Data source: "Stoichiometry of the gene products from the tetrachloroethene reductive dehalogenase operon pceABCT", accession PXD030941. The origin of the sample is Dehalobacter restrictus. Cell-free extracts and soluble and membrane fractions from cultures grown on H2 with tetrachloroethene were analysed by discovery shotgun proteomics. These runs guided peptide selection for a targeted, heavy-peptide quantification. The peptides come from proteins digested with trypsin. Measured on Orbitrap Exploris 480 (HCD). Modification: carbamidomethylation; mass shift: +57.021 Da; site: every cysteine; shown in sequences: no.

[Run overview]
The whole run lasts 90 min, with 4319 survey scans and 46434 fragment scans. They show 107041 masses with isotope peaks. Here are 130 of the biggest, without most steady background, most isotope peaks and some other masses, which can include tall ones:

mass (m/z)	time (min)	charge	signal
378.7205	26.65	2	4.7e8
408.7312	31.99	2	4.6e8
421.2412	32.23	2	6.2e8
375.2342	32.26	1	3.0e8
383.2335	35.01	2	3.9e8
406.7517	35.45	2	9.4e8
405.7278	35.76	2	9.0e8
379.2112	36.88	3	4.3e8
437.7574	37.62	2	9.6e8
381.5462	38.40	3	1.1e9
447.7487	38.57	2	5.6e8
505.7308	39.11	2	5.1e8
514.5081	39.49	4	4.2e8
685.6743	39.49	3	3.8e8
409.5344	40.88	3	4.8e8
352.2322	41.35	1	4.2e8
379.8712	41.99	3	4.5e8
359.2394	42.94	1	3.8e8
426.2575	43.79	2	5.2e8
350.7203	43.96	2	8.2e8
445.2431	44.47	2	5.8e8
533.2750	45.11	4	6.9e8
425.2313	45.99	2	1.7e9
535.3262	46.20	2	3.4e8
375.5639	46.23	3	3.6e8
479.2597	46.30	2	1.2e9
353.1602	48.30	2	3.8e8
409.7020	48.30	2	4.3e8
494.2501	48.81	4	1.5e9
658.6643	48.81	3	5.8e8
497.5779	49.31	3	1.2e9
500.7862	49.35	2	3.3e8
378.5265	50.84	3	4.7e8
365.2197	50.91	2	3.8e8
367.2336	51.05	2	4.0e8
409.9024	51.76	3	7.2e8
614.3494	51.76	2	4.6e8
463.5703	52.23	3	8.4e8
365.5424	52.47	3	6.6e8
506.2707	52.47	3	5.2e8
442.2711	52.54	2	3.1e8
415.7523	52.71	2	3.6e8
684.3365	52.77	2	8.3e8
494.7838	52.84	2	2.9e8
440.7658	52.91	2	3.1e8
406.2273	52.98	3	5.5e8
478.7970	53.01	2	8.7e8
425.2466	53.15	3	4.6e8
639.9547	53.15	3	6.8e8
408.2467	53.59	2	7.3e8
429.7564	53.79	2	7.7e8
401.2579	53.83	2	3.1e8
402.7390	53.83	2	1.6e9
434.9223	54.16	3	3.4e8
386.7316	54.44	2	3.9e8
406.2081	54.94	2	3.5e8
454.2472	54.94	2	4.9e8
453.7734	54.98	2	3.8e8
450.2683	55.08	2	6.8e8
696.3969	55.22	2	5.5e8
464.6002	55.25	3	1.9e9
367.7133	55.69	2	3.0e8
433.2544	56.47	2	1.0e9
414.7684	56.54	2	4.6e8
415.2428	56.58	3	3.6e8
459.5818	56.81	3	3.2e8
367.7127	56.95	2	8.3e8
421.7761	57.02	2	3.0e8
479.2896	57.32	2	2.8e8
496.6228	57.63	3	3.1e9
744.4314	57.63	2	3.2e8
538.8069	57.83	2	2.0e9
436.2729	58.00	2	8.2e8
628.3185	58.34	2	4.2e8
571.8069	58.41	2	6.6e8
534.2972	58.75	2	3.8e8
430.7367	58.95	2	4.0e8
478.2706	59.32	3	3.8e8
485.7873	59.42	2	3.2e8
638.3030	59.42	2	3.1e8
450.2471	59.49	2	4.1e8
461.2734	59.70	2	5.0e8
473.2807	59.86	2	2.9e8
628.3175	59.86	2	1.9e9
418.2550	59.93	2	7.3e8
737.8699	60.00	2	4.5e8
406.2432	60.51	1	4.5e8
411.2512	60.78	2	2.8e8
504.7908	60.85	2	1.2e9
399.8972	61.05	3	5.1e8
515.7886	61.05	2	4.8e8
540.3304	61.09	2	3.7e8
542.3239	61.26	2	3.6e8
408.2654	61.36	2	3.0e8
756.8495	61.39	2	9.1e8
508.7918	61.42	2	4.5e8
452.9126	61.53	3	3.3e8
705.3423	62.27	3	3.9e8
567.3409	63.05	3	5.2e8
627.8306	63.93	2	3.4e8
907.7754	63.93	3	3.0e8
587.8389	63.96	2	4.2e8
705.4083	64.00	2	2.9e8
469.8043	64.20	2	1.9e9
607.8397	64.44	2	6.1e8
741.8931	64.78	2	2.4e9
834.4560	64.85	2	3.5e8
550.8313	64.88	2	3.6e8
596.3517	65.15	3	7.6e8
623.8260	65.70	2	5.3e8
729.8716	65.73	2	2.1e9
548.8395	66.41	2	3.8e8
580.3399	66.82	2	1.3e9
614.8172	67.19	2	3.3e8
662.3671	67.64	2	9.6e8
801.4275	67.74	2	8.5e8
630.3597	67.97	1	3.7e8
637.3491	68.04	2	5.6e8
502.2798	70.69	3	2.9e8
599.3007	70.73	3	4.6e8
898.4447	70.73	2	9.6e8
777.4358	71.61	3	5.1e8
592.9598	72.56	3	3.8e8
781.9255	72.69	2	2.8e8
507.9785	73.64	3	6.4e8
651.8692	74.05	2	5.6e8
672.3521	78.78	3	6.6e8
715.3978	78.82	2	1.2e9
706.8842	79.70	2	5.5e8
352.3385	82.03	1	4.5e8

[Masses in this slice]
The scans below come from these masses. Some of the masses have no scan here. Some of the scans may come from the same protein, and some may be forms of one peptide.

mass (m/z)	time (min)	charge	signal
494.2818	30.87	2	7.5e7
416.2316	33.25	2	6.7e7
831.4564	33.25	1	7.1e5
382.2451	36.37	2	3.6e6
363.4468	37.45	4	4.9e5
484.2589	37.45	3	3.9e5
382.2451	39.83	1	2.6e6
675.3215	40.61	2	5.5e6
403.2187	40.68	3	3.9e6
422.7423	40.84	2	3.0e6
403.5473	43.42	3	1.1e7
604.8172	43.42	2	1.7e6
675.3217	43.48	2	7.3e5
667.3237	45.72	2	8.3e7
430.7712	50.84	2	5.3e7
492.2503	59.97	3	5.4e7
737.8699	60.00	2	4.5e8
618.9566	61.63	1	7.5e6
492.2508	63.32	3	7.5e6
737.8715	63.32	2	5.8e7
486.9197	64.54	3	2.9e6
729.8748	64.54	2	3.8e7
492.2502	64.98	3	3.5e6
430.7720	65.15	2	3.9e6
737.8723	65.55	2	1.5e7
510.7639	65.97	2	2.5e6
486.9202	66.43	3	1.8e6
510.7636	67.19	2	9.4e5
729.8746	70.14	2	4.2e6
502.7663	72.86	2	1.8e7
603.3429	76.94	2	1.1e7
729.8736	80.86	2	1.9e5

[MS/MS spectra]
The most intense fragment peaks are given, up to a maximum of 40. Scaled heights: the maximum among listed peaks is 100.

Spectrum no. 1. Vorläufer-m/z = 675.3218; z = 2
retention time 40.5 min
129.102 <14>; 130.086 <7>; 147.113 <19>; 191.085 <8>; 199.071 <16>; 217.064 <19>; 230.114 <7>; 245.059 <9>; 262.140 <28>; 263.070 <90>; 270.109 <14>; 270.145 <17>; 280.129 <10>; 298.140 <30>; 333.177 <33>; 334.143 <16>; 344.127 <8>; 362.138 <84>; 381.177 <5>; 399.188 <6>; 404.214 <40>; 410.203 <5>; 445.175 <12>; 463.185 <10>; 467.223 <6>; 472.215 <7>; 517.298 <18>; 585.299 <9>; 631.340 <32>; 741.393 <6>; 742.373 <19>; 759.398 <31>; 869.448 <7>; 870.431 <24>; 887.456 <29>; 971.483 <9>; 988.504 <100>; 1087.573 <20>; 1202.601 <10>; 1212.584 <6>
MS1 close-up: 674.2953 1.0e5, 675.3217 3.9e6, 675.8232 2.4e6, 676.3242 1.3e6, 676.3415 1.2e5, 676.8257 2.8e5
Match: M[+15.9949]DVTQQNLAAN[+0.9840]K
How sure: 99%
Close rivals: none
Source protein: Pyridoxamine 5'-phosphate oxidase family protein (GQ588_10300, A0A857DJ64)
Interpreted peaks: y1 = 147.113 | y2 = 262.140 | y3 = 333.177 | y4 = 404.214 | y5 = 517.298 | y6 = 631.340 | y7 = 759.398 | y8 = 887.456 | y9 = 988.504 | y10 = 1087.573 | y11 = 1202.601 | b2 = 263.070 | b3 = 362.138 | b4 = 463.185 | y1-H2O = 129.102 | y1-NH3 = 130.086 | y7-NH3 = 742.373 | y8-NH3 = 870.431 | y9-NH3 = 971.483 | b2-CH4SO = 199.071 | b2-H2O = 245.059 | b3-CH4SO = 298.140 | b3-H2O = 344.127 | b4-CH4SO = 399.188 | b4-H2O = 445.175 | a3 = 334.143 | internal-TQ = 230.114 | internal-TQQN = 472.215

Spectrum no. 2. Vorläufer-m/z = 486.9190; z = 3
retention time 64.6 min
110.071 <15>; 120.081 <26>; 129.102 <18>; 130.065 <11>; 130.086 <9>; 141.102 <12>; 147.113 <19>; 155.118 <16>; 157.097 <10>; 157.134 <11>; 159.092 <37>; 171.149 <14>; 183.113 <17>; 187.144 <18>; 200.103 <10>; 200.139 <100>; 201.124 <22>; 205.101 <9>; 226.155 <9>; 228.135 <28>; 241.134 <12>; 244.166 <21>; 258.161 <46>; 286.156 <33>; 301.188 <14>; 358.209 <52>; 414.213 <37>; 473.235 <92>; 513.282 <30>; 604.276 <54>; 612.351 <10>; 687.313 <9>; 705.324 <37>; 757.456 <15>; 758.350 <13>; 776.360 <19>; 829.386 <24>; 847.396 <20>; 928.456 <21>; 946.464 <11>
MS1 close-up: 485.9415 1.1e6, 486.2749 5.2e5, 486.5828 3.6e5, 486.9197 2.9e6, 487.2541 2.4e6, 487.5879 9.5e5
Match: NIWVVAATMN[+0.9840]GGPK
How sure: 99%
Close rivals: none
Source protein: Pyridoxamine 5'-phosphate oxidase family protein (GQ588_10300, A0A857DJ64)
Interpreted peaks: y1 = 147.113 | y2 = 244.166 | y3 = 301.188 | y4 = 358.209 | y5 = 473.235 | y6 = 604.276 | y7 = 705.324 | y8 = 776.360 | y9 = 847.396 | y10 = 946.464 | b2 = 228.135 | b3 = 414.213 | b4 = 513.282 | b5 = 612.351 | y1-H2O = 129.102 | y1-NH3 = 130.086 | y2-H2O = 226.155 | y7-H2O = 687.313 | y8-H2O = 758.350 | y9-H2O = 829.386 | y10-H2O = 928.456 | a2 = 200.139 | internal-WV-CO = 258.161 | internal-WV = 286.156 | W immonium = 159.092

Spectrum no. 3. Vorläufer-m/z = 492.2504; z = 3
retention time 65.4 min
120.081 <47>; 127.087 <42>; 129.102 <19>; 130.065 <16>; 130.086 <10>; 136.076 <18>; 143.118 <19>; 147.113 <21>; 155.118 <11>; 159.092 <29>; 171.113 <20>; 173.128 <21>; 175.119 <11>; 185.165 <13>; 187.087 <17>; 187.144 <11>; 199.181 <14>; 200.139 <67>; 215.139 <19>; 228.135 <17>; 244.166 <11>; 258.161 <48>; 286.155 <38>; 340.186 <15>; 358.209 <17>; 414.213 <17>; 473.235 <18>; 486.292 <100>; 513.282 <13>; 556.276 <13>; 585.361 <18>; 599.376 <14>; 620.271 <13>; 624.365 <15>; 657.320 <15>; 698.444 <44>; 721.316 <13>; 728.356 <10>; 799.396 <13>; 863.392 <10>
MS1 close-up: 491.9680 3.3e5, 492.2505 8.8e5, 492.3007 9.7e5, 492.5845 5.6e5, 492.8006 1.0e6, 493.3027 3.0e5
Compared with scan 2, the neutral mass is about 15.99 Da heavier. Recurring here: that scan's b2, b3, b4, y1, y2, y4 and y5. Moved by the same mass: that scan's y6 to 620.271, y7 to 721.316, y9 to 863.392.
Match: NIWVVAATM[+15.9949]N[+0.9840]GGPK
How sure: 99%
Close rivals: none
Source protein: Pyridoxamine 5'-phosphate oxidase family protein (GQ588_10300, A0A857DJ64)
Interpreted peaks: y1 = 147.113 | y2 = 244.166 | y4 = 358.209 | y5 = 473.235 | y6 = 620.271 | y7 = 721.316 | y9 = 863.392 | b2 = 228.135 | b3 = 414.213 | b4 = 513.282 | y1-H2O = 129.102 | y1-NH3 = 130.086 | y6-CH4SO = 556.276 | y7-CH4SO = 657.320 | y8-CH4SO = 728.356 | y9-CH4SO = 799.396 | a2 = 200.139 | W immonium = 159.092

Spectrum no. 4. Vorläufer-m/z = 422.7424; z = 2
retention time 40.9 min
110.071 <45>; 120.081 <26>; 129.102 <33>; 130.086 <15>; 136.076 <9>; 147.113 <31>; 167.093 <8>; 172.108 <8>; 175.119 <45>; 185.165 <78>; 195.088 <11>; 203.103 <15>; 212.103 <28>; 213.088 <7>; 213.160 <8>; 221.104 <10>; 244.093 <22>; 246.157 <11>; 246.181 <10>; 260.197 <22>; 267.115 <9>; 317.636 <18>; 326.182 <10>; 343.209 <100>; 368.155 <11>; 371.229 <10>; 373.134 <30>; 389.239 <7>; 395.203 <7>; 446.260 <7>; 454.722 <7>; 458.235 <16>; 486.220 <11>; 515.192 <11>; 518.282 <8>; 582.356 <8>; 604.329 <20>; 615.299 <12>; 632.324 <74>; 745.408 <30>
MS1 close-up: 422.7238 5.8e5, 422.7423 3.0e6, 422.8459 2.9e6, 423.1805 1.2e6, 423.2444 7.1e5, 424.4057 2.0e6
Match: VINEELK
How sure: 65%
Close rivals: VINEEIK - 30%
These differ only by I and L, which have the same mass.
Source protein: Pyridoxamine 5'-phosphate oxidase family protein (GQ588_10300, A0A857DJ64)
Interpreted peaks for the first candidate: y1 = 147.113 | y2 = 260.197 | y3 = 389.239 | y4 = 518.282 | y5 = 632.324 | y6 = 745.408 | b2 = 213.160 | y1-H2O = 129.102 | y1-NH3 = 130.086 | y3-H2O = 371.229 | y5-NH3 = 615.299 | a2 = 185.165 | internal-NEE = 373.134 | internal-INEE = 486.220
Likely co-fragmented peptide: TEHM[+15.9949]FM[+15.9949]DPAR (3+), giving y1 = 175.119 | y2 = 246.157 | y3 = 343.209 | b3 = 368.155 | y4 = 458.235 | b4 = 515.192

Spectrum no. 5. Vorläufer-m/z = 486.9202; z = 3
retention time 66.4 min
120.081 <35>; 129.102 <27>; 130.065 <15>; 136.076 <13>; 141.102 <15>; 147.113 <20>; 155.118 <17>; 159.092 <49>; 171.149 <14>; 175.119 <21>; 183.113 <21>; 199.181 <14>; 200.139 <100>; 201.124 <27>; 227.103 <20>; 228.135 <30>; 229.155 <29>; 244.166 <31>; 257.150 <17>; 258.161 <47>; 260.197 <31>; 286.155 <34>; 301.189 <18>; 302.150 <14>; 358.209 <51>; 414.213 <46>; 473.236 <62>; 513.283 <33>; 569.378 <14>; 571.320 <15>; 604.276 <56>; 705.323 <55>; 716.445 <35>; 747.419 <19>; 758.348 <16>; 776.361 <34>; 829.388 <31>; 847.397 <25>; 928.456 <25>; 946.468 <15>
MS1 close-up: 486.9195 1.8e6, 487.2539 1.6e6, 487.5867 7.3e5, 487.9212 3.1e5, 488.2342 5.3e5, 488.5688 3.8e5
Same precursor as scan 2, but 2 min later. Shared peaks include that scan's y3, y4, y5, y6, y7, y8, y9 and y10.
Match: NIWVVAATMN[+0.9840]GGPK
How sure: 99%
Close rivals: none
Source protein: Pyridoxamine 5'-phosphate oxidase family protein (GQ588_10300, A0A857DJ64)
Interpreted peaks: y1 = 147.113 | y2 = 244.166 | y3 = 301.189 | y4 = 358.209 | y5 = 473.236 | y6 = 604.276 | y7 = 705.323 | y8 = 776.361 | y9 = 847.397 | y10 = 946.468 | b2 = 228.135 | b3 = 414.213 | b4 = 513.283 | y1-H2O = 129.102 | y8-H2O = 758.348 | y9-H2O = 829.388 | y10-H2O = 928.456 | a2 = 200.139 | internal-WV-CO = 258.161 | internal-WV = 286.155 | W immonium = 159.092

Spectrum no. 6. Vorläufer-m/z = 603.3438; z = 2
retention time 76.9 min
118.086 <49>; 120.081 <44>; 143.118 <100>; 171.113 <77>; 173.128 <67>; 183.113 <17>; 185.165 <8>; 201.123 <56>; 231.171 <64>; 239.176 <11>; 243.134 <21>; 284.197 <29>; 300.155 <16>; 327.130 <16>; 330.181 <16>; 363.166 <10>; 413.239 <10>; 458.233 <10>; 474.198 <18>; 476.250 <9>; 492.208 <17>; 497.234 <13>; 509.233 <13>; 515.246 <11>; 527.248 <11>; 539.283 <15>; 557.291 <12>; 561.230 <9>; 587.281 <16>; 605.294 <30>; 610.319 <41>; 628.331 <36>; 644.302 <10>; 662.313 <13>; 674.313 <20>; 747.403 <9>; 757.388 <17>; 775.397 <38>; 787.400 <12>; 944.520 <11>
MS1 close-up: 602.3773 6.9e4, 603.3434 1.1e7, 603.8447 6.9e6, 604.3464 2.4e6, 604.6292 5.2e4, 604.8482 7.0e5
Match: AVIEGSAFLSLV
How sure: 99%
Close rivals: none
Source protein: Pyridoxamine 5'-phosphate oxidase family protein (GQ588_10300, A0A857DJ64)
Interpreted peaks: y1 = 118.086 | y2 = 231.171 | b2 = 171.113 | b3 = 284.197 | b4 = 413.239 | b6 = 557.291 | b7 = 628.331 | b8 = 775.397 | b6-H2O = 539.283 | b7-H2O = 610.319 | b8-H2O = 757.388 | a2 = 143.118 | a8 = 747.403 | internal-LS-CO = 173.128 | internal-LS-H2O = 183.113 | internal-LS = 201.123 | internal-IE = 243.134 | internal-IEG = 300.155 | internal-GSAF = 363.166 | F immonium = 120.081

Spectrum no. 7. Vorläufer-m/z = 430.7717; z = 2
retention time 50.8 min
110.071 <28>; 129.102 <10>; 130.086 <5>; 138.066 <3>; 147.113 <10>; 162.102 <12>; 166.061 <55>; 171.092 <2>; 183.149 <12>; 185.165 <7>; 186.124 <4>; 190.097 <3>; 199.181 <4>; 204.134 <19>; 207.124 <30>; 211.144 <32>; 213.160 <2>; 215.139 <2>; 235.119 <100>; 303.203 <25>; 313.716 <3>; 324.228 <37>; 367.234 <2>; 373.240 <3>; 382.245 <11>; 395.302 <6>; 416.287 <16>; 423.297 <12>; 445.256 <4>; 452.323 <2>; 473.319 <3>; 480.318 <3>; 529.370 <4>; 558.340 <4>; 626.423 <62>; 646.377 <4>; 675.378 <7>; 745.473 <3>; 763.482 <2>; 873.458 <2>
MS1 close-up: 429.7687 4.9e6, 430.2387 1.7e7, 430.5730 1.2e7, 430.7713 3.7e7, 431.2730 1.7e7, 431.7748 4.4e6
Match: PHPIIVGK
How sure: 99%
Close rivals: none
Source protein: Pyridoxamine 5'-phosphate oxidase family protein (GQ588_10300, A0A857DJ64)
Interpreted peaks: y1 = 147.113 | y2 = 204.134 | y3 = 303.203 | y4 = 416.287 | y5 = 529.370 | y6 = 626.423 | y6 2+ = 313.716 | y7 = 763.482 | y7 2+ = 382.245 | b2 = 235.119 | b4 = 445.256 | b5 = 558.340 | y1-H2O = 129.102 | y1-NH3 = 130.086 | y2-H2O = 186.124 | a2 = 207.124 | internal-PI-CO = 183.149 | internal-IV-CO = 185.165 | internal-PI = 211.144 | internal-IV = 213.160 | internal-PII = 324.228 | internal-PIIV = 423.297 | internal-PIIVG = 480.318 | H immonium = 110.071

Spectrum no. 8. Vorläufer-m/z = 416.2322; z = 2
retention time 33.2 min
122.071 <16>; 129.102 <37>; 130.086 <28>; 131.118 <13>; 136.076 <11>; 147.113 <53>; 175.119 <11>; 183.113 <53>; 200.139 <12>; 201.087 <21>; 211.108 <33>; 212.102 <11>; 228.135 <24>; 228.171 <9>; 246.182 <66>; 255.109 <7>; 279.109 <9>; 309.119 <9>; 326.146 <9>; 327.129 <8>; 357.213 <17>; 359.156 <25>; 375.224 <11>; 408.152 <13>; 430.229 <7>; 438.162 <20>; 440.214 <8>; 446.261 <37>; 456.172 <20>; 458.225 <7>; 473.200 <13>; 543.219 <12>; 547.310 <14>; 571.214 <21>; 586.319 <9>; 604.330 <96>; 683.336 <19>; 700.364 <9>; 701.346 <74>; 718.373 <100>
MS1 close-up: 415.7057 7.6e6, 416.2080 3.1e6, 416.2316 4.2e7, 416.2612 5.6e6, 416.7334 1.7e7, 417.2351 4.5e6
Match: LNGTAEVK
How sure: 99%
Close rivals: none
Source protein: Pyridoxamine 5'-phosphate oxidase family protein (GQ588_10300, A0A857DJ64)
Interpreted peaks: y1 = 147.113 | y2 = 246.182 | y3 = 375.224 | y4 = 446.261 | y5 = 547.310 | y6 = 604.330 | y7 = 718.373 | b2 = 228.135 | y1-H2O = 129.102 | y1-NH3 = 130.086 | y2-H2O = 228.171 | y3-H2O = 357.213 | y6-H2O = 586.319 | y7-H2O = 700.364 | y7-NH3 = 701.346 | b2-NH3 = 211.108 | b5-NH3 = 440.214 | a2 = 200.139 | internal-AE = 201.087 | internal-GTAE = 359.156

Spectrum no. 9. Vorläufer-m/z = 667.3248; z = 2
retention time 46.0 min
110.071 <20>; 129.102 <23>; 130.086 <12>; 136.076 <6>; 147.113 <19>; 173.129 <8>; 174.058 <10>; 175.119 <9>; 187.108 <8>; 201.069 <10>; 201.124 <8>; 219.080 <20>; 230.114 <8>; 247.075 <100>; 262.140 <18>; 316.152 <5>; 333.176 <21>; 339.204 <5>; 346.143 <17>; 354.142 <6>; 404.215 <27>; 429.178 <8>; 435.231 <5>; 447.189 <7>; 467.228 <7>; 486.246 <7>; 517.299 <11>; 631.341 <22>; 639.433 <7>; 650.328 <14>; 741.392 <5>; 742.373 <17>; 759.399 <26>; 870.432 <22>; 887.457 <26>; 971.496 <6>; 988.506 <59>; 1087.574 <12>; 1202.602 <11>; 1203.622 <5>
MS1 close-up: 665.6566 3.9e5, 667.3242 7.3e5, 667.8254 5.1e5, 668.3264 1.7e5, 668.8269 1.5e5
Relative to scan 1, the neutral mass is about 15.99 Da lighter. Recurring here: that scan's y4, y5, y6, y7, y8, y9, y10 and y11. Shifted by that mass: that scan's b2 to 247.075, b3 to 346.143, b4 to 447.189.
Match: MDVTQQNLAAN[+0.9840]K
How sure: 99%
Close rivals: none
Source protein: Pyridoxamine 5'-phosphate oxidase family protein (GQ588_10300, A0A857DJ64)
Interpreted peaks: y1 = 147.113 | y2 = 262.140 | y3 = 333.176 | y4 = 404.215 | y5 = 517.299 | y6 = 631.341 | y7 = 759.399 | y8 = 887.457 | y9 = 988.506 | y10 = 1087.574 | y11 = 1202.602 | b2 = 247.075 | b3 = 346.143 | b4 = 447.189 | y1-H2O = 129.102 | y1-NH3 = 130.086 | y3-NH3 = 316.152 | y7-NH3 = 742.373 | y8-NH3 = 870.432 | y9-NH3 2+ = 486.246 | b4-H2O = 429.178 | a2 = 219.080 | internal-VT-CO = 173.129 | internal-VT = 201.124 | internal-TQ = 230.114

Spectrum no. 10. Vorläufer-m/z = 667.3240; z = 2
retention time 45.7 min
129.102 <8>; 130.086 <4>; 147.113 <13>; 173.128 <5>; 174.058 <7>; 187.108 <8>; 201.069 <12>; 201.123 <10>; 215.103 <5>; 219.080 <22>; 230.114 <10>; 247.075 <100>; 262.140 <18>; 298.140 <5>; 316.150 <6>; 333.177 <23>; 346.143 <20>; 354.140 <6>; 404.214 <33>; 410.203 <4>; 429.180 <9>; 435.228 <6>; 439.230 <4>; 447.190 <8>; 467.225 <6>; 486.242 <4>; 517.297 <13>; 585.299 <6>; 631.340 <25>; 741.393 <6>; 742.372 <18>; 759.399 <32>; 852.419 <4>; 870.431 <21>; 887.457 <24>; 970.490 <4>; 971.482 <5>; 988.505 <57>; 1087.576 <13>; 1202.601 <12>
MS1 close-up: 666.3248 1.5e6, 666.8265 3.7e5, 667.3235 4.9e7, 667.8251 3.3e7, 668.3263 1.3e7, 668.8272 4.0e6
Same precursor as scan 9 and at about the same time. The peaks in common include that scan's y4, y5, y6, y7, y8, y9, y10 and y11.
Match: MDVTQQNLAAN[+0.9840]K
How sure: 99%
Close rivals: none
Source protein: Pyridoxamine 5'-phosphate oxidase family protein (GQ588_10300, A0A857DJ64)
Interpreted peaks: y1 = 147.113 | y2 = 262.140 | y3 = 333.177 | y4 = 404.214 | y5 = 517.297 | y6 = 631.340 | y7 = 759.399 | y8 = 887.457 | y9 = 988.505 | y10 = 1087.576 | y11 = 1202.601 | b2 = 247.075 | b3 = 346.143 | b4 = 447.190 | y1-H2O = 129.102 | y1-NH3 = 130.086 | y3-NH3 = 316.150 | y7-NH3 = 742.372 | y8-NH3 = 870.431 | y9-H2O = 970.490 | y9-NH3 = 971.482 | y9-NH3 2+ = 486.242 | b4-H2O = 429.180 | a2 = 219.080 | internal-VT-CO = 173.128 | internal-DV-CO = 187.108 | internal-VT = 201.123 | internal-DV = 215.103 | internal-TQ = 230.114

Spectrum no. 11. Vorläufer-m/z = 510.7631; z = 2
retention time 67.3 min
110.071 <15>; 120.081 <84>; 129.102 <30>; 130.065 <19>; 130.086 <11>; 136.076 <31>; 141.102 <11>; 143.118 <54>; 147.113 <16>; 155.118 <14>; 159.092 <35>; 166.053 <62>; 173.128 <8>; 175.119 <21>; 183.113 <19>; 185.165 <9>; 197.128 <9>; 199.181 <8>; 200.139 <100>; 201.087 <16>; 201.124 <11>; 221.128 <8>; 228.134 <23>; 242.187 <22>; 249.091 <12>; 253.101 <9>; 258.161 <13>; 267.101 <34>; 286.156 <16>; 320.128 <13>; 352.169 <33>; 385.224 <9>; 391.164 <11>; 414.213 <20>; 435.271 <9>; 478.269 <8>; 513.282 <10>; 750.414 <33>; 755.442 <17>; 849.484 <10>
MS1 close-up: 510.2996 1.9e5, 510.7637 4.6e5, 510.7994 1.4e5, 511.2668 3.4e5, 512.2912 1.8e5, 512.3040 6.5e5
Compared with scan 3, this peptide measures about 454.22 Da lighter. Recurring here: that scan's b2, b3 and b4. Moved by the same mass: scan 3's y6 to 166.053 (y1 here), y7 to 267.101 (y2 here).
Match: NIWVVAATM[+15.9949]
How sure: 99%
Close rivals: none
Source protein: Pyridoxamine 5'-phosphate oxidase family protein (GQ588_10300, A0A857DJ64)
Interpreted peaks: y1 = 166.053 | y2 = 267.101 | b2 = 228.134 | b3 = 414.213 | b4 = 513.282 | y2-H2O = 249.091 | y3-H2O = 320.128 | y4-H2O = 391.164 | a2 = 200.139 | internal-WVV = 385.224 | W immonium = 159.092

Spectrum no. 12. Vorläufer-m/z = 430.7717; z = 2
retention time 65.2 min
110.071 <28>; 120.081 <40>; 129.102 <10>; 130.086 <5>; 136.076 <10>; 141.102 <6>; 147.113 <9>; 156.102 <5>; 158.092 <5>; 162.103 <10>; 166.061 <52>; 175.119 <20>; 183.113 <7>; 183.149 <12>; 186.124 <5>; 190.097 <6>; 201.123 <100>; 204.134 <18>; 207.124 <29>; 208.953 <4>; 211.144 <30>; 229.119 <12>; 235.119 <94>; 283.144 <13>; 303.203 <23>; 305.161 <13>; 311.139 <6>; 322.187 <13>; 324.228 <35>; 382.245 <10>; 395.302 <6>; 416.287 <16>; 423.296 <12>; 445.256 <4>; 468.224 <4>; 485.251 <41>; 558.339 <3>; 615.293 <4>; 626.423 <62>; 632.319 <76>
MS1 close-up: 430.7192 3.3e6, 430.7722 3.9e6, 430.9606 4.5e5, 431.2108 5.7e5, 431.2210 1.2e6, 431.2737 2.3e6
Same precursor as scan 7, but 14 min later. Recurring here: that scan's b4, b5, y1, y2, y3, y4, y6 and y7 2+.
Match: PHPIIVGK
How sure: 99%
Close rivals: none
Source protein: Pyridoxamine 5'-phosphate oxidase family protein (GQ588_10300, A0A857DJ64)
Interpreted peaks: y1 = 147.113 | y2 = 204.134 | y3 = 303.203 | y4 = 416.287 | y6 = 626.423 | y7 2+ = 382.245 | b2 = 235.119 | b4 = 445.256 | b5 = 558.339 | y1-H2O = 129.102 | y1-NH3 = 130.086 | y2-H2O = 186.124 | a2 = 207.124 | internal-PII = 324.228 | internal-PIIV = 423.296 | H immonium = 110.071

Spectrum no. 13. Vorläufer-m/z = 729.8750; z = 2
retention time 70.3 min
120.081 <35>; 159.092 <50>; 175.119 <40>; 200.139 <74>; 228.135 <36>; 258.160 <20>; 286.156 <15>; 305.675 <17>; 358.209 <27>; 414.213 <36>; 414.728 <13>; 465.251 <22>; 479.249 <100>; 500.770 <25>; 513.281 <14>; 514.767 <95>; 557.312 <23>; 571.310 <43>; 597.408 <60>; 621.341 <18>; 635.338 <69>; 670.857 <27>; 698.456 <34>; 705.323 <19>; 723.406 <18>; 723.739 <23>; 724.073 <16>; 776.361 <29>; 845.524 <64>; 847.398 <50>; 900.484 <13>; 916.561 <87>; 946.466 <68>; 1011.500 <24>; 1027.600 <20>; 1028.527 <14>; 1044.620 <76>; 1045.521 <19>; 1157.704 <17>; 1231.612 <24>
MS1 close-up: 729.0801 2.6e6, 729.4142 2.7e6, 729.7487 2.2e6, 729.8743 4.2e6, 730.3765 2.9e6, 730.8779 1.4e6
Same neutral mass as scan 2, at another charge, but 6 min later. Shared peaks include scan 2's b2, b3, b4, y4, y7, y8, y9 and y10.
Match: NIWVVAATMN[+0.9840]GGPK
How sure: 90%
Close rivals: none
Source protein: Pyridoxamine 5'-phosphate oxidase family protein (GQ588_10300, A0A857DJ64)
Interpreted peaks: y4 = 358.209 | y7 = 705.323 | y8 = 776.361 | y9 = 847.398 | y10 = 946.466 | y12 = 1231.612 | b2 = 228.135 | b3 = 414.213 | b4 = 513.281 | a2 = 200.139 | W immonium = 159.092

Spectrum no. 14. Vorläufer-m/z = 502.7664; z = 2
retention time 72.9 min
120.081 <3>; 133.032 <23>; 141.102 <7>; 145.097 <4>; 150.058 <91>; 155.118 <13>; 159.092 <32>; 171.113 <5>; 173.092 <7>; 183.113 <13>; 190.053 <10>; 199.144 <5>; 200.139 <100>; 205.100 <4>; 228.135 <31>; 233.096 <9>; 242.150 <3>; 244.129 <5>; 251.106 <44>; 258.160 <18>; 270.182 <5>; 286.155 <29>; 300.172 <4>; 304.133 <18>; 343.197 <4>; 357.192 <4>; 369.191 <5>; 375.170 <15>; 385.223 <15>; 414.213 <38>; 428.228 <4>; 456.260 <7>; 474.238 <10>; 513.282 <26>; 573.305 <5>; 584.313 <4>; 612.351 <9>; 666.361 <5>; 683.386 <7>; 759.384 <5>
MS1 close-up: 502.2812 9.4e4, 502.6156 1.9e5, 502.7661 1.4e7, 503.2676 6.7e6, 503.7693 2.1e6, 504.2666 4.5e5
Compared with scan 11, the neutral mass is about 15.99 Da lighter. The peaks in common include that scan's b2, b3 and b4. Shifted by that mass: scan 11's y1 to 150.058, y2 to 251.106.
Match: NIWVVAATM
How sure: 99%
Close rivals: none
Source protein: Pyridoxamine 5'-phosphate oxidase family protein (GQ588_10300, A0A857DJ64)
Interpreted peaks: y1 = 150.058 | y2 = 251.106 | b2 = 228.135 | b3 = 414.213 | b4 = 513.282 | b5 = 612.351 | b6 = 683.386 | y2-H2O = 233.096 | y3-H2O = 304.133 | y4-H2O = 375.170 | y5-H2O = 474.238 | y6-H2O = 573.305 | y7-H2O = 759.384 | b6-NH3 = 666.361 | a2 = 200.139 | internal-AT-CO = 145.097 | internal-VA = 171.113 | internal-AT = 173.092 | internal-VV = 199.144 | internal-VAA = 242.150 | internal-AAT = 244.129 | internal-WV-CO = 258.160 | internal-VVA = 270.182 | internal-WV = 286.155 | internal-IW = 300.172 | internal-VAAT = 343.197 | internal-WVV = 385.223 | internal-WVVA = 456.260 | W immonium = 159.092

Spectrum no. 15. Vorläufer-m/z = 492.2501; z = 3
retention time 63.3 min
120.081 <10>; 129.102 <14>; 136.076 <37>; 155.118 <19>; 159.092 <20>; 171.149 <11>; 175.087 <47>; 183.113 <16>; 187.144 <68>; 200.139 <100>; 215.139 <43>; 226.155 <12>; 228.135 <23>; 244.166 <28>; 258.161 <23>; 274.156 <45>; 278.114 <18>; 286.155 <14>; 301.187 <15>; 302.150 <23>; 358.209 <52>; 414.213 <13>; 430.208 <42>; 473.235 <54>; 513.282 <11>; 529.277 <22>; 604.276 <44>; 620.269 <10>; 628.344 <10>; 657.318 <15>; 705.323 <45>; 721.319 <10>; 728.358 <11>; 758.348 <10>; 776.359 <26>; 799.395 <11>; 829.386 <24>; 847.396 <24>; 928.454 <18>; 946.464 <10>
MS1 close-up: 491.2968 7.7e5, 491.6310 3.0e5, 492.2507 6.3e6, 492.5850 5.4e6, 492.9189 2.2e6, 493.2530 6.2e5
The same precursor as scan 3, but 2 min earlier. A modification may sit on another residue here, which would move the fragments between the two sites. The peaks in common include that scan's b2, y2, y4 and y5.
Match: NIW[+15.9949]VVAATMN[+0.9840]GGPK
How sure: 99%
Close rivals: none
Source protein: Pyridoxamine 5'-phosphate oxidase family protein (GQ588_10300, A0A857DJ64)
Interpreted peaks: y2 = 244.166 | y3 = 301.187 | y4 = 358.209 | y5 = 473.235 | y6 = 604.276 | y7 = 705.323 | y8 = 776.359 | y9 = 847.396 | y10 = 946.464 | b2 = 228.135 | b3 = 430.208 | b4 = 529.277 | b5 = 628.344 | y1-H2O = 129.102 | y2-H2O = 226.155 | y8-H2O = 758.348 | y9-H2O = 829.386 | y10-H2O = 928.454 | a2 = 200.139 | internal-W[+15.9949]V-CO = 274.156 | internal-W[+15.9949]V = 302.150 | W immonium = 159.092

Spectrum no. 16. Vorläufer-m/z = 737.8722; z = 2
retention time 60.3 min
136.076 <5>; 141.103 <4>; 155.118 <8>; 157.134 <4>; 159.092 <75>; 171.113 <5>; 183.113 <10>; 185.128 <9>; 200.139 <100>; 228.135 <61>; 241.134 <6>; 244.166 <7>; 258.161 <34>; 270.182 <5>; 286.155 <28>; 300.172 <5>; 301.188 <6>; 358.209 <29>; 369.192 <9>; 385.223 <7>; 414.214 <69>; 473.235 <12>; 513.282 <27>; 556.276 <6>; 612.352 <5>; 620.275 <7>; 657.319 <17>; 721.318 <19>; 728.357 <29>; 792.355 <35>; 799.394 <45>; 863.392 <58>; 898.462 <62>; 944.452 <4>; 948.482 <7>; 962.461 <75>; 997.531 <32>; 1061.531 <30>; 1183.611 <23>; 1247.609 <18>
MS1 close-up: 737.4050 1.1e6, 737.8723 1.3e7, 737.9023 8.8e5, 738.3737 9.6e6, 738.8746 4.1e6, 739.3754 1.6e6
Same neutral mass as scan 3, in a different charge state, but 5 min earlier. The peaks in common include that scan's b3, b4, y2, y4, y5, y6, y7 and y9.
Match: NIWVVAATM[+15.9949]N[+0.9840]GGPK
How sure: 99%
Close rivals: none
Source protein: Pyridoxamine 5'-phosphate oxidase family protein (GQ588_10300, A0A857DJ64)
Interpreted peaks: y2 = 244.166 | y3 = 301.188 | y4 = 358.209 | y5 = 473.235 | y6 = 620.275 | y7 = 721.318 | y8 = 792.355 | y9 = 863.392 | y10 = 962.461 | y11 = 1061.531 | y12 = 1247.609 | b2 = 228.135 | b3 = 414.214 | b4 = 513.282 | b5 = 612.352 | y6-CH4SO = 556.276 | y7-CH4SO = 657.319 | y8-CH4SO = 728.357 | y9-CH4SO = 799.394 | y10-CH4SO = 898.462 | y10-H2O = 944.452 | y11-CH4SO = 997.531 | y12-CH4SO = 1183.611 | a2 = 200.139 | internal-VA = 171.113 | internal-WV-CO = 258.161 | internal-VVA = 270.182 | internal-WV = 286.155 | internal-IW = 300.172 | internal-WVV = 385.223 | W immonium = 159.092

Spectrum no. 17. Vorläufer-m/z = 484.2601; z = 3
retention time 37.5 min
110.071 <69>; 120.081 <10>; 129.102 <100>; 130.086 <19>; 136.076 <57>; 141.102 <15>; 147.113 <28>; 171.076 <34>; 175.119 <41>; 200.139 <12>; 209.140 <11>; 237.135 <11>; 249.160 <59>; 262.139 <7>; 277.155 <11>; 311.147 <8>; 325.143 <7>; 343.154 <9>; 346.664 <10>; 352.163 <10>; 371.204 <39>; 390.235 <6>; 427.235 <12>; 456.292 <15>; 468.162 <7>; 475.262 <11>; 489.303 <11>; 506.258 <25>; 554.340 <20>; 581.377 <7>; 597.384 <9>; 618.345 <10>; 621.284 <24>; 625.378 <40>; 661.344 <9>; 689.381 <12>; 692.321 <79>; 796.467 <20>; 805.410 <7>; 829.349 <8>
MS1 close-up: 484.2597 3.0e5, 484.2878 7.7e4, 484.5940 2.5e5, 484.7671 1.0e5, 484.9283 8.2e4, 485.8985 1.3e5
Match: GYRLNGTAEVKDK
How sure: 99%
Close rivals: none
Source protein: Pyridoxamine 5'-phosphate oxidase family protein (GQ588_10300, A0A857DJ64)
Interpreted peaks: y1 = 147.113 | y2 = 262.139 | y3 = 390.235 | y4 = 489.303 | y5 = 618.345 | y6 = 689.381 | b6 = 661.344 | y1-H2O = 129.102 | y1-NH3 = 130.086 | Y immonium = 136.076

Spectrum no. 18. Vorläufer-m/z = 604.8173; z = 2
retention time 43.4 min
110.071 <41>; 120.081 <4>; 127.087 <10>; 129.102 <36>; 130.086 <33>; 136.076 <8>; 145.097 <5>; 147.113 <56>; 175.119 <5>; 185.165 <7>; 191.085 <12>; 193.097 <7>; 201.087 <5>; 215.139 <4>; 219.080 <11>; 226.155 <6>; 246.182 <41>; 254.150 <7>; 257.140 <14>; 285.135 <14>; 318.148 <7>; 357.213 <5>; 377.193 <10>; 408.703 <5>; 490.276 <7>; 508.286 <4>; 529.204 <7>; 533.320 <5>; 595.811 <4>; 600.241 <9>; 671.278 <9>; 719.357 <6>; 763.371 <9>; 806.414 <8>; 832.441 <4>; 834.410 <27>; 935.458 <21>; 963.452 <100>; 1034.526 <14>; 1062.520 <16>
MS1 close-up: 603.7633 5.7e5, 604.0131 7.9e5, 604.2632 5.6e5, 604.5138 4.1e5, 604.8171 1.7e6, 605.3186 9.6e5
Match: GYRLN[+0.9840]GTAEVK
How sure: 85%
Close rivals: none
Source protein: Pyridoxamine 5'-phosphate oxidase family protein (GQ588_10300, A0A857DJ64)
Interpreted peaks: y1 = 147.113 | y2 = 246.182 | y7 = 719.357 | y8 = 832.441 | b3 = 377.193 | b4 = 490.276 | b7 = 763.371 | b8 = 834.410 | b9 = 963.452 | b10 = 1062.520 | y1-H2O = 129.102 | y1-NH3 = 130.086 | y3-H2O = 357.213 | b8-H2O 2+ = 408.703 | a2 = 193.097 | a8 = 806.414 | a9 = 935.458 | a10 = 1034.526 | precursor-H2O 2+ = 595.811 | internal-AE = 201.087 | Y immonium = 136.076

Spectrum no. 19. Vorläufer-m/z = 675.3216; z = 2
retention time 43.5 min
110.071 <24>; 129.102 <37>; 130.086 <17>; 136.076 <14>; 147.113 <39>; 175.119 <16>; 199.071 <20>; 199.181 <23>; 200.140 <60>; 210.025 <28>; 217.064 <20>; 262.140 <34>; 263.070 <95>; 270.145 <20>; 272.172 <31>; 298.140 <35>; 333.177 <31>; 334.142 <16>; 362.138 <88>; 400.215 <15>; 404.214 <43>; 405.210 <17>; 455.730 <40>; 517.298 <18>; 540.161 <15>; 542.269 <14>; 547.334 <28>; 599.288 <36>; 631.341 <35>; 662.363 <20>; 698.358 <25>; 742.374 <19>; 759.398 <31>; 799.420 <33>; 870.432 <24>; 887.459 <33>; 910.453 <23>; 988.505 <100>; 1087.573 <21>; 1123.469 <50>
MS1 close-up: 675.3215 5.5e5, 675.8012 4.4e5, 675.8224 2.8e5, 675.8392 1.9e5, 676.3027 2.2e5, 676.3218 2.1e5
Same precursor as scan 1, but 3 min later. Recurring here: scan 1's y3, y4, y5, y6, y7, y8, y9 and y10.
Match: M[+15.9949]DVTQQNLAAN[+0.9840]K
How sure: 99%
Close rivals: none
Source protein: Pyridoxamine 5'-phosphate oxidase family protein (GQ588_10300, A0A857DJ64)
Interpreted peaks: y1 = 147.113 | y2 = 262.140 | y3 = 333.177 | y4 = 404.214 | y5 = 517.298 | y6 = 631.341 | y7 = 759.398 | y8 = 887.459 | y9 = 988.505 | y10 = 1087.573 | b2 = 263.070 | b3 = 362.138 | y1-H2O = 129.102 | y1-NH3 = 130.086 | y7-NH3 = 742.374 | y8-NH3 = 870.432 | b2-CH4SO = 199.071 | b3-CH4SO = 298.140 | a3 = 334.142

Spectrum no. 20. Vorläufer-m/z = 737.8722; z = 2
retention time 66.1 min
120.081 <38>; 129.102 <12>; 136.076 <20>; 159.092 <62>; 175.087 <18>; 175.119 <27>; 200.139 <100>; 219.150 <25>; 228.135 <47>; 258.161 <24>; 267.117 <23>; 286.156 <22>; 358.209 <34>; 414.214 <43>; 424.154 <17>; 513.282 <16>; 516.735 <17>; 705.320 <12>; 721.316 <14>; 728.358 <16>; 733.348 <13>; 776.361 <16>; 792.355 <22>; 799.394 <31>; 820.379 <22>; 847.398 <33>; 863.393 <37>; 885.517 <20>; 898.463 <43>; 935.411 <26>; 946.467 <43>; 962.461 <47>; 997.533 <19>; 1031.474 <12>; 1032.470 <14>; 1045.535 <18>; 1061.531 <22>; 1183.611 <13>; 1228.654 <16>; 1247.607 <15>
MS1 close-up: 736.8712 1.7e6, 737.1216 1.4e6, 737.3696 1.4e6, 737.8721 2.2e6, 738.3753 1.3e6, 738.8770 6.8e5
Same precursor as scan 16, but 6 min later. Recurring here: scan 16's b4, y4, y7, y8, y9, y10, y11 and y12.
Match: NIWVVAATM[+15.9949]N[+0.9840]GGPK
How sure: 98%
Close rivals: none
Source protein: Pyridoxamine 5'-phosphate oxidase family protein (GQ588_10300, A0A857DJ64)
Interpreted peaks: y4 = 358.209 | y7 = 721.316 | y8 = 792.355 | y9 = 863.393 | y10 = 962.461 | y11 = 1061.531 | y12 = 1247.607 | b2 = 228.135 | b3 = 414.214 | b4 = 513.282 | y1-H2O = 129.102 | y8-CH4SO = 728.358 | y9-CH4SO = 799.394 | y10-CH4SO = 898.463 | y11-CH4SO = 997.533 | y12-CH4SO = 1183.611 | a2 = 200.139 | internal-WV-CO = 258.161 | internal-WV = 286.156 | W immonium = 159.092

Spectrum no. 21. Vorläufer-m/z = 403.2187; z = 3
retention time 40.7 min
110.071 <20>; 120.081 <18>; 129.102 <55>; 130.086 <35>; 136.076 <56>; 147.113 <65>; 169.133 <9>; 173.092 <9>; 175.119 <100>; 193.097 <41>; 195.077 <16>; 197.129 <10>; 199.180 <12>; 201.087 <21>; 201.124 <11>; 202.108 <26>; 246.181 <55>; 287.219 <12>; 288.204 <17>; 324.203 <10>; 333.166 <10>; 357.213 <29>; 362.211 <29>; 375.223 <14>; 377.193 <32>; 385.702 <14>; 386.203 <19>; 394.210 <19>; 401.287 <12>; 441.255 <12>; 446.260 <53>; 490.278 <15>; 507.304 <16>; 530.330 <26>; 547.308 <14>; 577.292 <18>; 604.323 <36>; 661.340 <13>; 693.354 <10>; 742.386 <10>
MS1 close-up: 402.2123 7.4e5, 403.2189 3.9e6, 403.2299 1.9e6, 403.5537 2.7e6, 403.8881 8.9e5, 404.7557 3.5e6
Compared with scan 18, the neutral mass is about 0.99 Da lighter. The peaks in common include scan 18's b3, b4, y1 and y2.
Match: GYRLNGTAEVK
How sure: 99%
Close rivals: none
Source protein: Pyridoxamine 5'-phosphate oxidase family protein (GQ588_10300, A0A857DJ64)
Interpreted peaks: y1 = 147.113 | y2 = 246.181 | y3 = 375.223 | y4 = 446.260 | y5 = 547.308 | b3 = 377.193 | b4 = 490.278 | b5 = 604.323 | b6 = 661.340 | y1-H2O = 129.102 | y1-NH3 = 130.086 | y3-H2O = 357.213 | a2 = 193.097 | internal-TA = 173.092 | internal-AE = 201.087 | internal-LNGT = 386.203 | internal-RLNG = 441.255 | Y immonium = 136.076

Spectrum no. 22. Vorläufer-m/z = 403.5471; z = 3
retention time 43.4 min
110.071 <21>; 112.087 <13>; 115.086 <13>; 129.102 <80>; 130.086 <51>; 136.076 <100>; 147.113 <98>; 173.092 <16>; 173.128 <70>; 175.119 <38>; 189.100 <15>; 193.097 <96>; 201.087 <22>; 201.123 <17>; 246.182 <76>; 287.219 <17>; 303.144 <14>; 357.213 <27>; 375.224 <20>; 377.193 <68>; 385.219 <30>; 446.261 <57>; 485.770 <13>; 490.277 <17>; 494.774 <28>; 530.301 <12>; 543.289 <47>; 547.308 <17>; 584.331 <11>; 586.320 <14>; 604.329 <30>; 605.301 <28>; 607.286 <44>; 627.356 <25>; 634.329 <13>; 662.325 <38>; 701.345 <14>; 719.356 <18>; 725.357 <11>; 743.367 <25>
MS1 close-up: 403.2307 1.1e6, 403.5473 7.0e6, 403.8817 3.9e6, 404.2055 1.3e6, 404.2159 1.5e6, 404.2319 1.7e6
Same neutral mass as scan 18, at another charge and at about the same time. The peaks in common include scan 18's b3, b4, y1, y2 and y7.
Match: GYRLN[+0.9840]GTAEVK
How sure: 99%
Close rivals: none
Source protein: Pyridoxamine 5'-phosphate oxidase family protein (GQ588_10300, A0A857DJ64)
Interpreted peaks: y1 = 147.113 | y2 = 246.182 | y3 = 375.224 | y4 = 446.261 | y5 = 547.308 | y6 = 604.329 | y7 = 719.356 | y9 2+ = 494.774 | b3 = 377.193 | b3 2+ = 189.100 | b4 = 490.277 | b5 = 605.301 | b6 = 662.325 | y1-H2O = 129.102 | y1-NH3 = 130.086 | y3-H2O = 357.213 | y6-H2O = 586.320 | y7-H2O = 701.345 | y9-H2O 2+ = 485.770 | a2 = 193.097 | a6 = 634.329 | internal-TA = 173.092 | internal-AE = 201.087 | internal-RLN[+0.9840] = 385.219 | R-NH3 immonium = 112.087 | Y immonium = 136.076

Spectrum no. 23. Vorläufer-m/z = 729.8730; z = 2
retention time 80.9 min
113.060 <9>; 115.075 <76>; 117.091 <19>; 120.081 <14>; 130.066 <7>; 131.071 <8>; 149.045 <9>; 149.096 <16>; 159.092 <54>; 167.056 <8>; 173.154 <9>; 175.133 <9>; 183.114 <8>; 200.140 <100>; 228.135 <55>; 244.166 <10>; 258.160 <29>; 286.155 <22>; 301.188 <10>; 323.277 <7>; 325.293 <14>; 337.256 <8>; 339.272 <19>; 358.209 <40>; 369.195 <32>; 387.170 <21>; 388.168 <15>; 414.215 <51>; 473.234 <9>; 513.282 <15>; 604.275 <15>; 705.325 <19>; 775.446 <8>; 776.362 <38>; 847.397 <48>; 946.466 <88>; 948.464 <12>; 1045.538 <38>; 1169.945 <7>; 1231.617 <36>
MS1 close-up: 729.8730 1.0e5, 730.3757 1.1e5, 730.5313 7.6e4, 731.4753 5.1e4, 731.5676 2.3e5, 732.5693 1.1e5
Same neutral mass as scan 2, in a different charge state, but 16 min later. Shared peaks include scan 2's y3, y4, y5, y6, y7, y8, y9 and y10.
Match: NIWVVAATMN[+0.9840]GGPK
How sure: 99%
Close rivals: none
Source protein: Pyridoxamine 5'-phosphate oxidase family protein (GQ588_10300, A0A857DJ64)
Interpreted peaks: y2 = 244.166 | y3 = 301.188 | y4 = 358.209 | y5 = 473.234 | y6 = 604.275 | y7 = 705.325 | y8 = 776.362 | y9 = 847.397 | y10 = 946.466 | y11 = 1045.538 | y12 = 1231.617 | b2 = 228.135 | b3 = 414.215 | b4 = 513.282 | a2 = 200.140 | internal-WV-CO = 258.160 | internal-WV = 286.155 | W immonium = 159.092

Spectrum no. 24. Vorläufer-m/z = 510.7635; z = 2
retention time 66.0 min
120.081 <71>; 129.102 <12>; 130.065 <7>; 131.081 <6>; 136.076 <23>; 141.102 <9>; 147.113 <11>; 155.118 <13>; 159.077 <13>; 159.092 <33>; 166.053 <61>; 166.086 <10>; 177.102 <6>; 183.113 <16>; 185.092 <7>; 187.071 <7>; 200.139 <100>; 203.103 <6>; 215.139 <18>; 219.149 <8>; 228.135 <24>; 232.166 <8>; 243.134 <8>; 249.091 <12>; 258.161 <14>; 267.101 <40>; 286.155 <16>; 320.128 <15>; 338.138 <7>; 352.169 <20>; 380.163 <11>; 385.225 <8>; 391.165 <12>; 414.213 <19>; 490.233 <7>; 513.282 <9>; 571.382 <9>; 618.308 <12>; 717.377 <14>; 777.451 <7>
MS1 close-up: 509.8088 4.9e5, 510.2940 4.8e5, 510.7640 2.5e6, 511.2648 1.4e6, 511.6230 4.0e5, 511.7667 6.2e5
The same precursor as scan 11. Recurring here: scan 11's b2, b3, b4, y1 and y2.
Match: NIWVVAATM[+15.9949]
How sure: 99%
Close rivals: none
Source protein: Pyridoxamine 5'-phosphate oxidase family protein (GQ588_10300, A0A857DJ64)
Interpreted peaks: y1 = 166.053 | y2 = 267.101 | y3 = 338.138 | b2 = 228.135 | b3 = 414.213 | b4 = 513.282 | y2-CH4SO = 203.103 | y2-H2O = 249.091 | y3-H2O = 320.128 | y4-H2O = 391.165 | y5-H2O = 490.233 | a2 = 200.139 | internal-WV-CO = 258.161 | internal-WV = 286.155 | internal-WVV = 385.225 | W immonium = 159.092

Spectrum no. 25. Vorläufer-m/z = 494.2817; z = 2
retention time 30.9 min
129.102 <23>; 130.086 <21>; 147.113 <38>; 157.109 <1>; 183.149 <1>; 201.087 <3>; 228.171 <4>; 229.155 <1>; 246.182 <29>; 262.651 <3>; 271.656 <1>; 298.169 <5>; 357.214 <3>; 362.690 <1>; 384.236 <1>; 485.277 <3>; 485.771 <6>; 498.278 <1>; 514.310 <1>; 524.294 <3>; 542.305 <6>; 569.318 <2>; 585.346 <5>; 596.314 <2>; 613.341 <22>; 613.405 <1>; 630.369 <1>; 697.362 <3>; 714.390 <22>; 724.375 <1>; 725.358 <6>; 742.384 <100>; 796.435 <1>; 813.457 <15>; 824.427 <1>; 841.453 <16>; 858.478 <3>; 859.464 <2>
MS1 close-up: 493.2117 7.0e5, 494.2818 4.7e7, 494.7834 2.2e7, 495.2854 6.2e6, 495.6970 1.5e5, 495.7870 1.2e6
Against scan 8, this peptide measures about 156.10 Da heavier. Recurring here: scan 8's y1 and y2. Moved by the same mass: that scan's b2 to 384.236 (b3 here).
Match: RLNGTAEVK
How sure: 99%
Close rivals: none
Source protein: Pyridoxamine 5'-phosphate oxidase family protein (GQ588_10300, A0A857DJ64)
Interpreted peaks: y1 = 147.113 | y2 = 246.182 | b3 = 384.236 | b5 = 542.305 | b5 2+ = 271.656 | b6 = 613.341 | b7 = 742.384 | b8 = 841.453 | y1-H2O = 129.102 | y1-NH3 = 130.086 | y2-H2O = 228.171 | y2-NH3 = 229.155 | y3-H2O = 357.214 | b5-H2O = 524.294 | b5-H2O 2+ = 262.651 | b6-NH3 = 596.314 | b6-H2O 2+ = 298.169 | b7-H2O = 724.375 | b7-NH3 = 725.358 | b7-H2O 2+ = 362.690 | b8-NH3 = 824.427 | a5 = 514.310 | a6 = 585.346 | a7 = 714.390 | a8 = 813.457 | precursor-H2O 2+ = 485.277 | precursor-NH3 2+ = 485.771 | internal-AE = 201.087

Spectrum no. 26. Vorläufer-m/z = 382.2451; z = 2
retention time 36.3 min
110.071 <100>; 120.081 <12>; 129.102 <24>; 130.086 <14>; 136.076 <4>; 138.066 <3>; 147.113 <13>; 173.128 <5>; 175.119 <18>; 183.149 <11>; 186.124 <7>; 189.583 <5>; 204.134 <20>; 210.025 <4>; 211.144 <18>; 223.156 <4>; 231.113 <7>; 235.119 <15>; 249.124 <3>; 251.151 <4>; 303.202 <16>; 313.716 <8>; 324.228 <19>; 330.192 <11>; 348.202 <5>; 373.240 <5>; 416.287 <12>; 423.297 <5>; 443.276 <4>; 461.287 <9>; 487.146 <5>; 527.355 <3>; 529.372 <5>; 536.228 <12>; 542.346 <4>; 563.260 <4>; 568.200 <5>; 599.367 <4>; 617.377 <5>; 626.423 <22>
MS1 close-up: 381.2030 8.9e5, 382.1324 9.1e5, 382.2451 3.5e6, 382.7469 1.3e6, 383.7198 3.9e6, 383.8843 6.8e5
Relative to scan 7, this peptide measures about 97.05 Da lighter. Recurring here: scan 7's y1, y2, y3, y4, y5, y6 and y6 2+. Shifted by that mass: that scan's b4 to 348.202 (b3 here), b5 to 461.287 (b4 here).
Match: HPIIVGK
How sure: 99%
Close rivals: none
Source protein: Pyridoxamine 5'-phosphate oxidase family protein (GQ588_10300, A0A857DJ64)
Interpreted peaks: y1 = 147.113 | y2 = 204.134 | y3 = 303.202 | y4 = 416.287 | y5 = 529.372 | y6 = 626.423 | y6 2+ = 313.716 | b2 = 235.119 | b3 = 348.202 | b4 = 461.287 | b6 = 617.377 | y1-H2O = 129.102 | y1-NH3 = 130.086 | y2-H2O = 186.124 | b3-H2O = 330.192 | b4-H2O = 443.276 | b5-H2O = 542.346 | b6-H2O = 599.367 | precursor-H2O 2+ = 373.240 | internal-PI-CO = 183.149 | internal-PI = 211.144 | internal-PII = 324.228 | internal-PIIV = 423.297 | H immonium = 110.071

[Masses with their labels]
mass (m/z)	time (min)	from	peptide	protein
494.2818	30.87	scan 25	RLNGTAEVK	Pyridoxamine 5'-phosphate oxidase family protein (A0A857DJ64)
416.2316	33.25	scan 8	LNGTAEVK	Pyridoxamine 5'-phosphate oxidase family protein (A0A857DJ64)
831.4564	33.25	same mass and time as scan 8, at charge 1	LNGTAEVK	Pyridoxamine 5'-phosphate oxidase family protein (A0A857DJ64)
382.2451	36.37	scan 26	HPIIVGK	Pyridoxamine 5'-phosphate oxidase family protein (A0A857DJ64)
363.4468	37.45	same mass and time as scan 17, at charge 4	GYRLNGTAEVKDK	Pyridoxamine 5'-phosphate oxidase family protein (A0A857DJ64)
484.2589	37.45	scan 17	GYRLNGTAEVKDK	Pyridoxamine 5'-phosphate oxidase family protein (A0A857DJ64)
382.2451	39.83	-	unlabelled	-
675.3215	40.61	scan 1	M[+15.9949]DVTQQNLAAN[+0.9840]K	Pyridoxamine 5'-phosphate oxidase family protein (A0A857DJ64)
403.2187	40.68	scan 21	GYRLNGTAEVK	Pyridoxamine 5'-phosphate oxidase family protein (A0A857DJ64)
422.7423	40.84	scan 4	VINEELK (I or L uncertain)	Pyridoxamine 5'-phosphate oxidase family protein (A0A857DJ64)
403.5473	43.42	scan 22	GYRLN[+0.9840]GTAEVK	Pyridoxamine 5'-phosphate oxidase family protein (A0A857DJ64)
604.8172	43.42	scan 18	GYRLN[+0.9840]GTAEVK	Pyridoxamine 5'-phosphate oxidase family protein (A0A857DJ64)
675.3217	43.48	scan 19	M[+15.9949]DVTQQNLAAN[+0.9840]K	Pyridoxamine 5'-phosphate oxidase family protein (A0A857DJ64)
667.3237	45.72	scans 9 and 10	MDVTQQNLAAN[+0.9840]K	Pyridoxamine 5'-phosphate oxidase family protein (A0A857DJ64)
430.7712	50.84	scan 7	PHPIIVGK	Pyridoxamine 5'-phosphate oxidase family protein (A0A857DJ64)
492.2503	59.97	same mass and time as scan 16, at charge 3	NIWVVAATM[+15.9949]N[+0.9840]GGPK	Pyridoxamine 5'-phosphate oxidase family protein (A0A857DJ64)
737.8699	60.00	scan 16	NIWVVAATM[+15.9949]N[+0.9840]GGPK	Pyridoxamine 5'-phosphate oxidase family protein (A0A857DJ64)
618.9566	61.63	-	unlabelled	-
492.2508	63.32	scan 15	NIW[+15.9949]VVAATMN[+0.9840]GGPK	Pyridoxamine 5'-phosphate oxidase family protein (A0A857DJ64)
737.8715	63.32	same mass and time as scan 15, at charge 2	NIW[+15.9949]VVAATMN[+0.9840]GGPK	Pyridoxamine 5'-phosphate oxidase family protein (A0A857DJ64)
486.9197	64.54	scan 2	NIWVVAATMN[+0.9840]GGPK	Pyridoxamine 5'-phosphate oxidase family protein (A0A857DJ64)
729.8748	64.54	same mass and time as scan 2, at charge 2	NIWVVAATMN[+0.9840]GGPK	Pyridoxamine 5'-phosphate oxidase family protein (A0A857DJ64)
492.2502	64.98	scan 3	NIWVVAATM[+15.9949]N[+0.9840]GGPK	Pyridoxamine 5'-phosphate oxidase family protein (A0A857DJ64)
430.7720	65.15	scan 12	PHPIIVGK	Pyridoxamine 5'-phosphate oxidase family protein (A0A857DJ64)
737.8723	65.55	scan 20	NIWVVAATM[+15.9949]N[+0.9840]GGPK	Pyridoxamine 5'-phosphate oxidase family protein (A0A857DJ64)
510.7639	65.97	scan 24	NIWVVAATM[+15.9949]	Pyridoxamine 5'-phosphate oxidase family protein (A0A857DJ64)
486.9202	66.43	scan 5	NIWVVAATMN[+0.9840]GGPK	Pyridoxamine 5'-phosphate oxidase family protein (A0A857DJ64)
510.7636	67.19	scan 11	NIWVVAATM[+15.9949]	Pyridoxamine 5'-phosphate oxidase family protein (A0A857DJ64)
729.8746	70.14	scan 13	NIWVVAATMN[+0.9840]GGPK	Pyridoxamine 5'-phosphate oxidase family protein (A0A857DJ64)
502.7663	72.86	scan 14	NIWVVAATM	Pyridoxamine 5'-phosphate oxidase family protein (A0A857DJ64)
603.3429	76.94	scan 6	AVIEGSAFLSLV	Pyridoxamine 5'-phosphate oxidase family protein (A0A857DJ64)
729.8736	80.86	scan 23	NIWVVAATMN[+0.9840]GGPK	Pyridoxamine 5'-phosphate oxidase family protein (A0A857DJ64)

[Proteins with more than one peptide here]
- Scans 1, 2, 3, 4, 5, 6, 7, 8, 9, 10, 11, 12, 13, 14, 15, 16, 17, 18, 19, 20, 21, 22, 23, 24, 25 and 26: 11 peptides of Pyridoxamine 5'-phosphate oxidase family protein (GQ588_10300, A0A857DJ64). These scans cover residues 2-20, 28-35 and 50-88 of its 101 residues.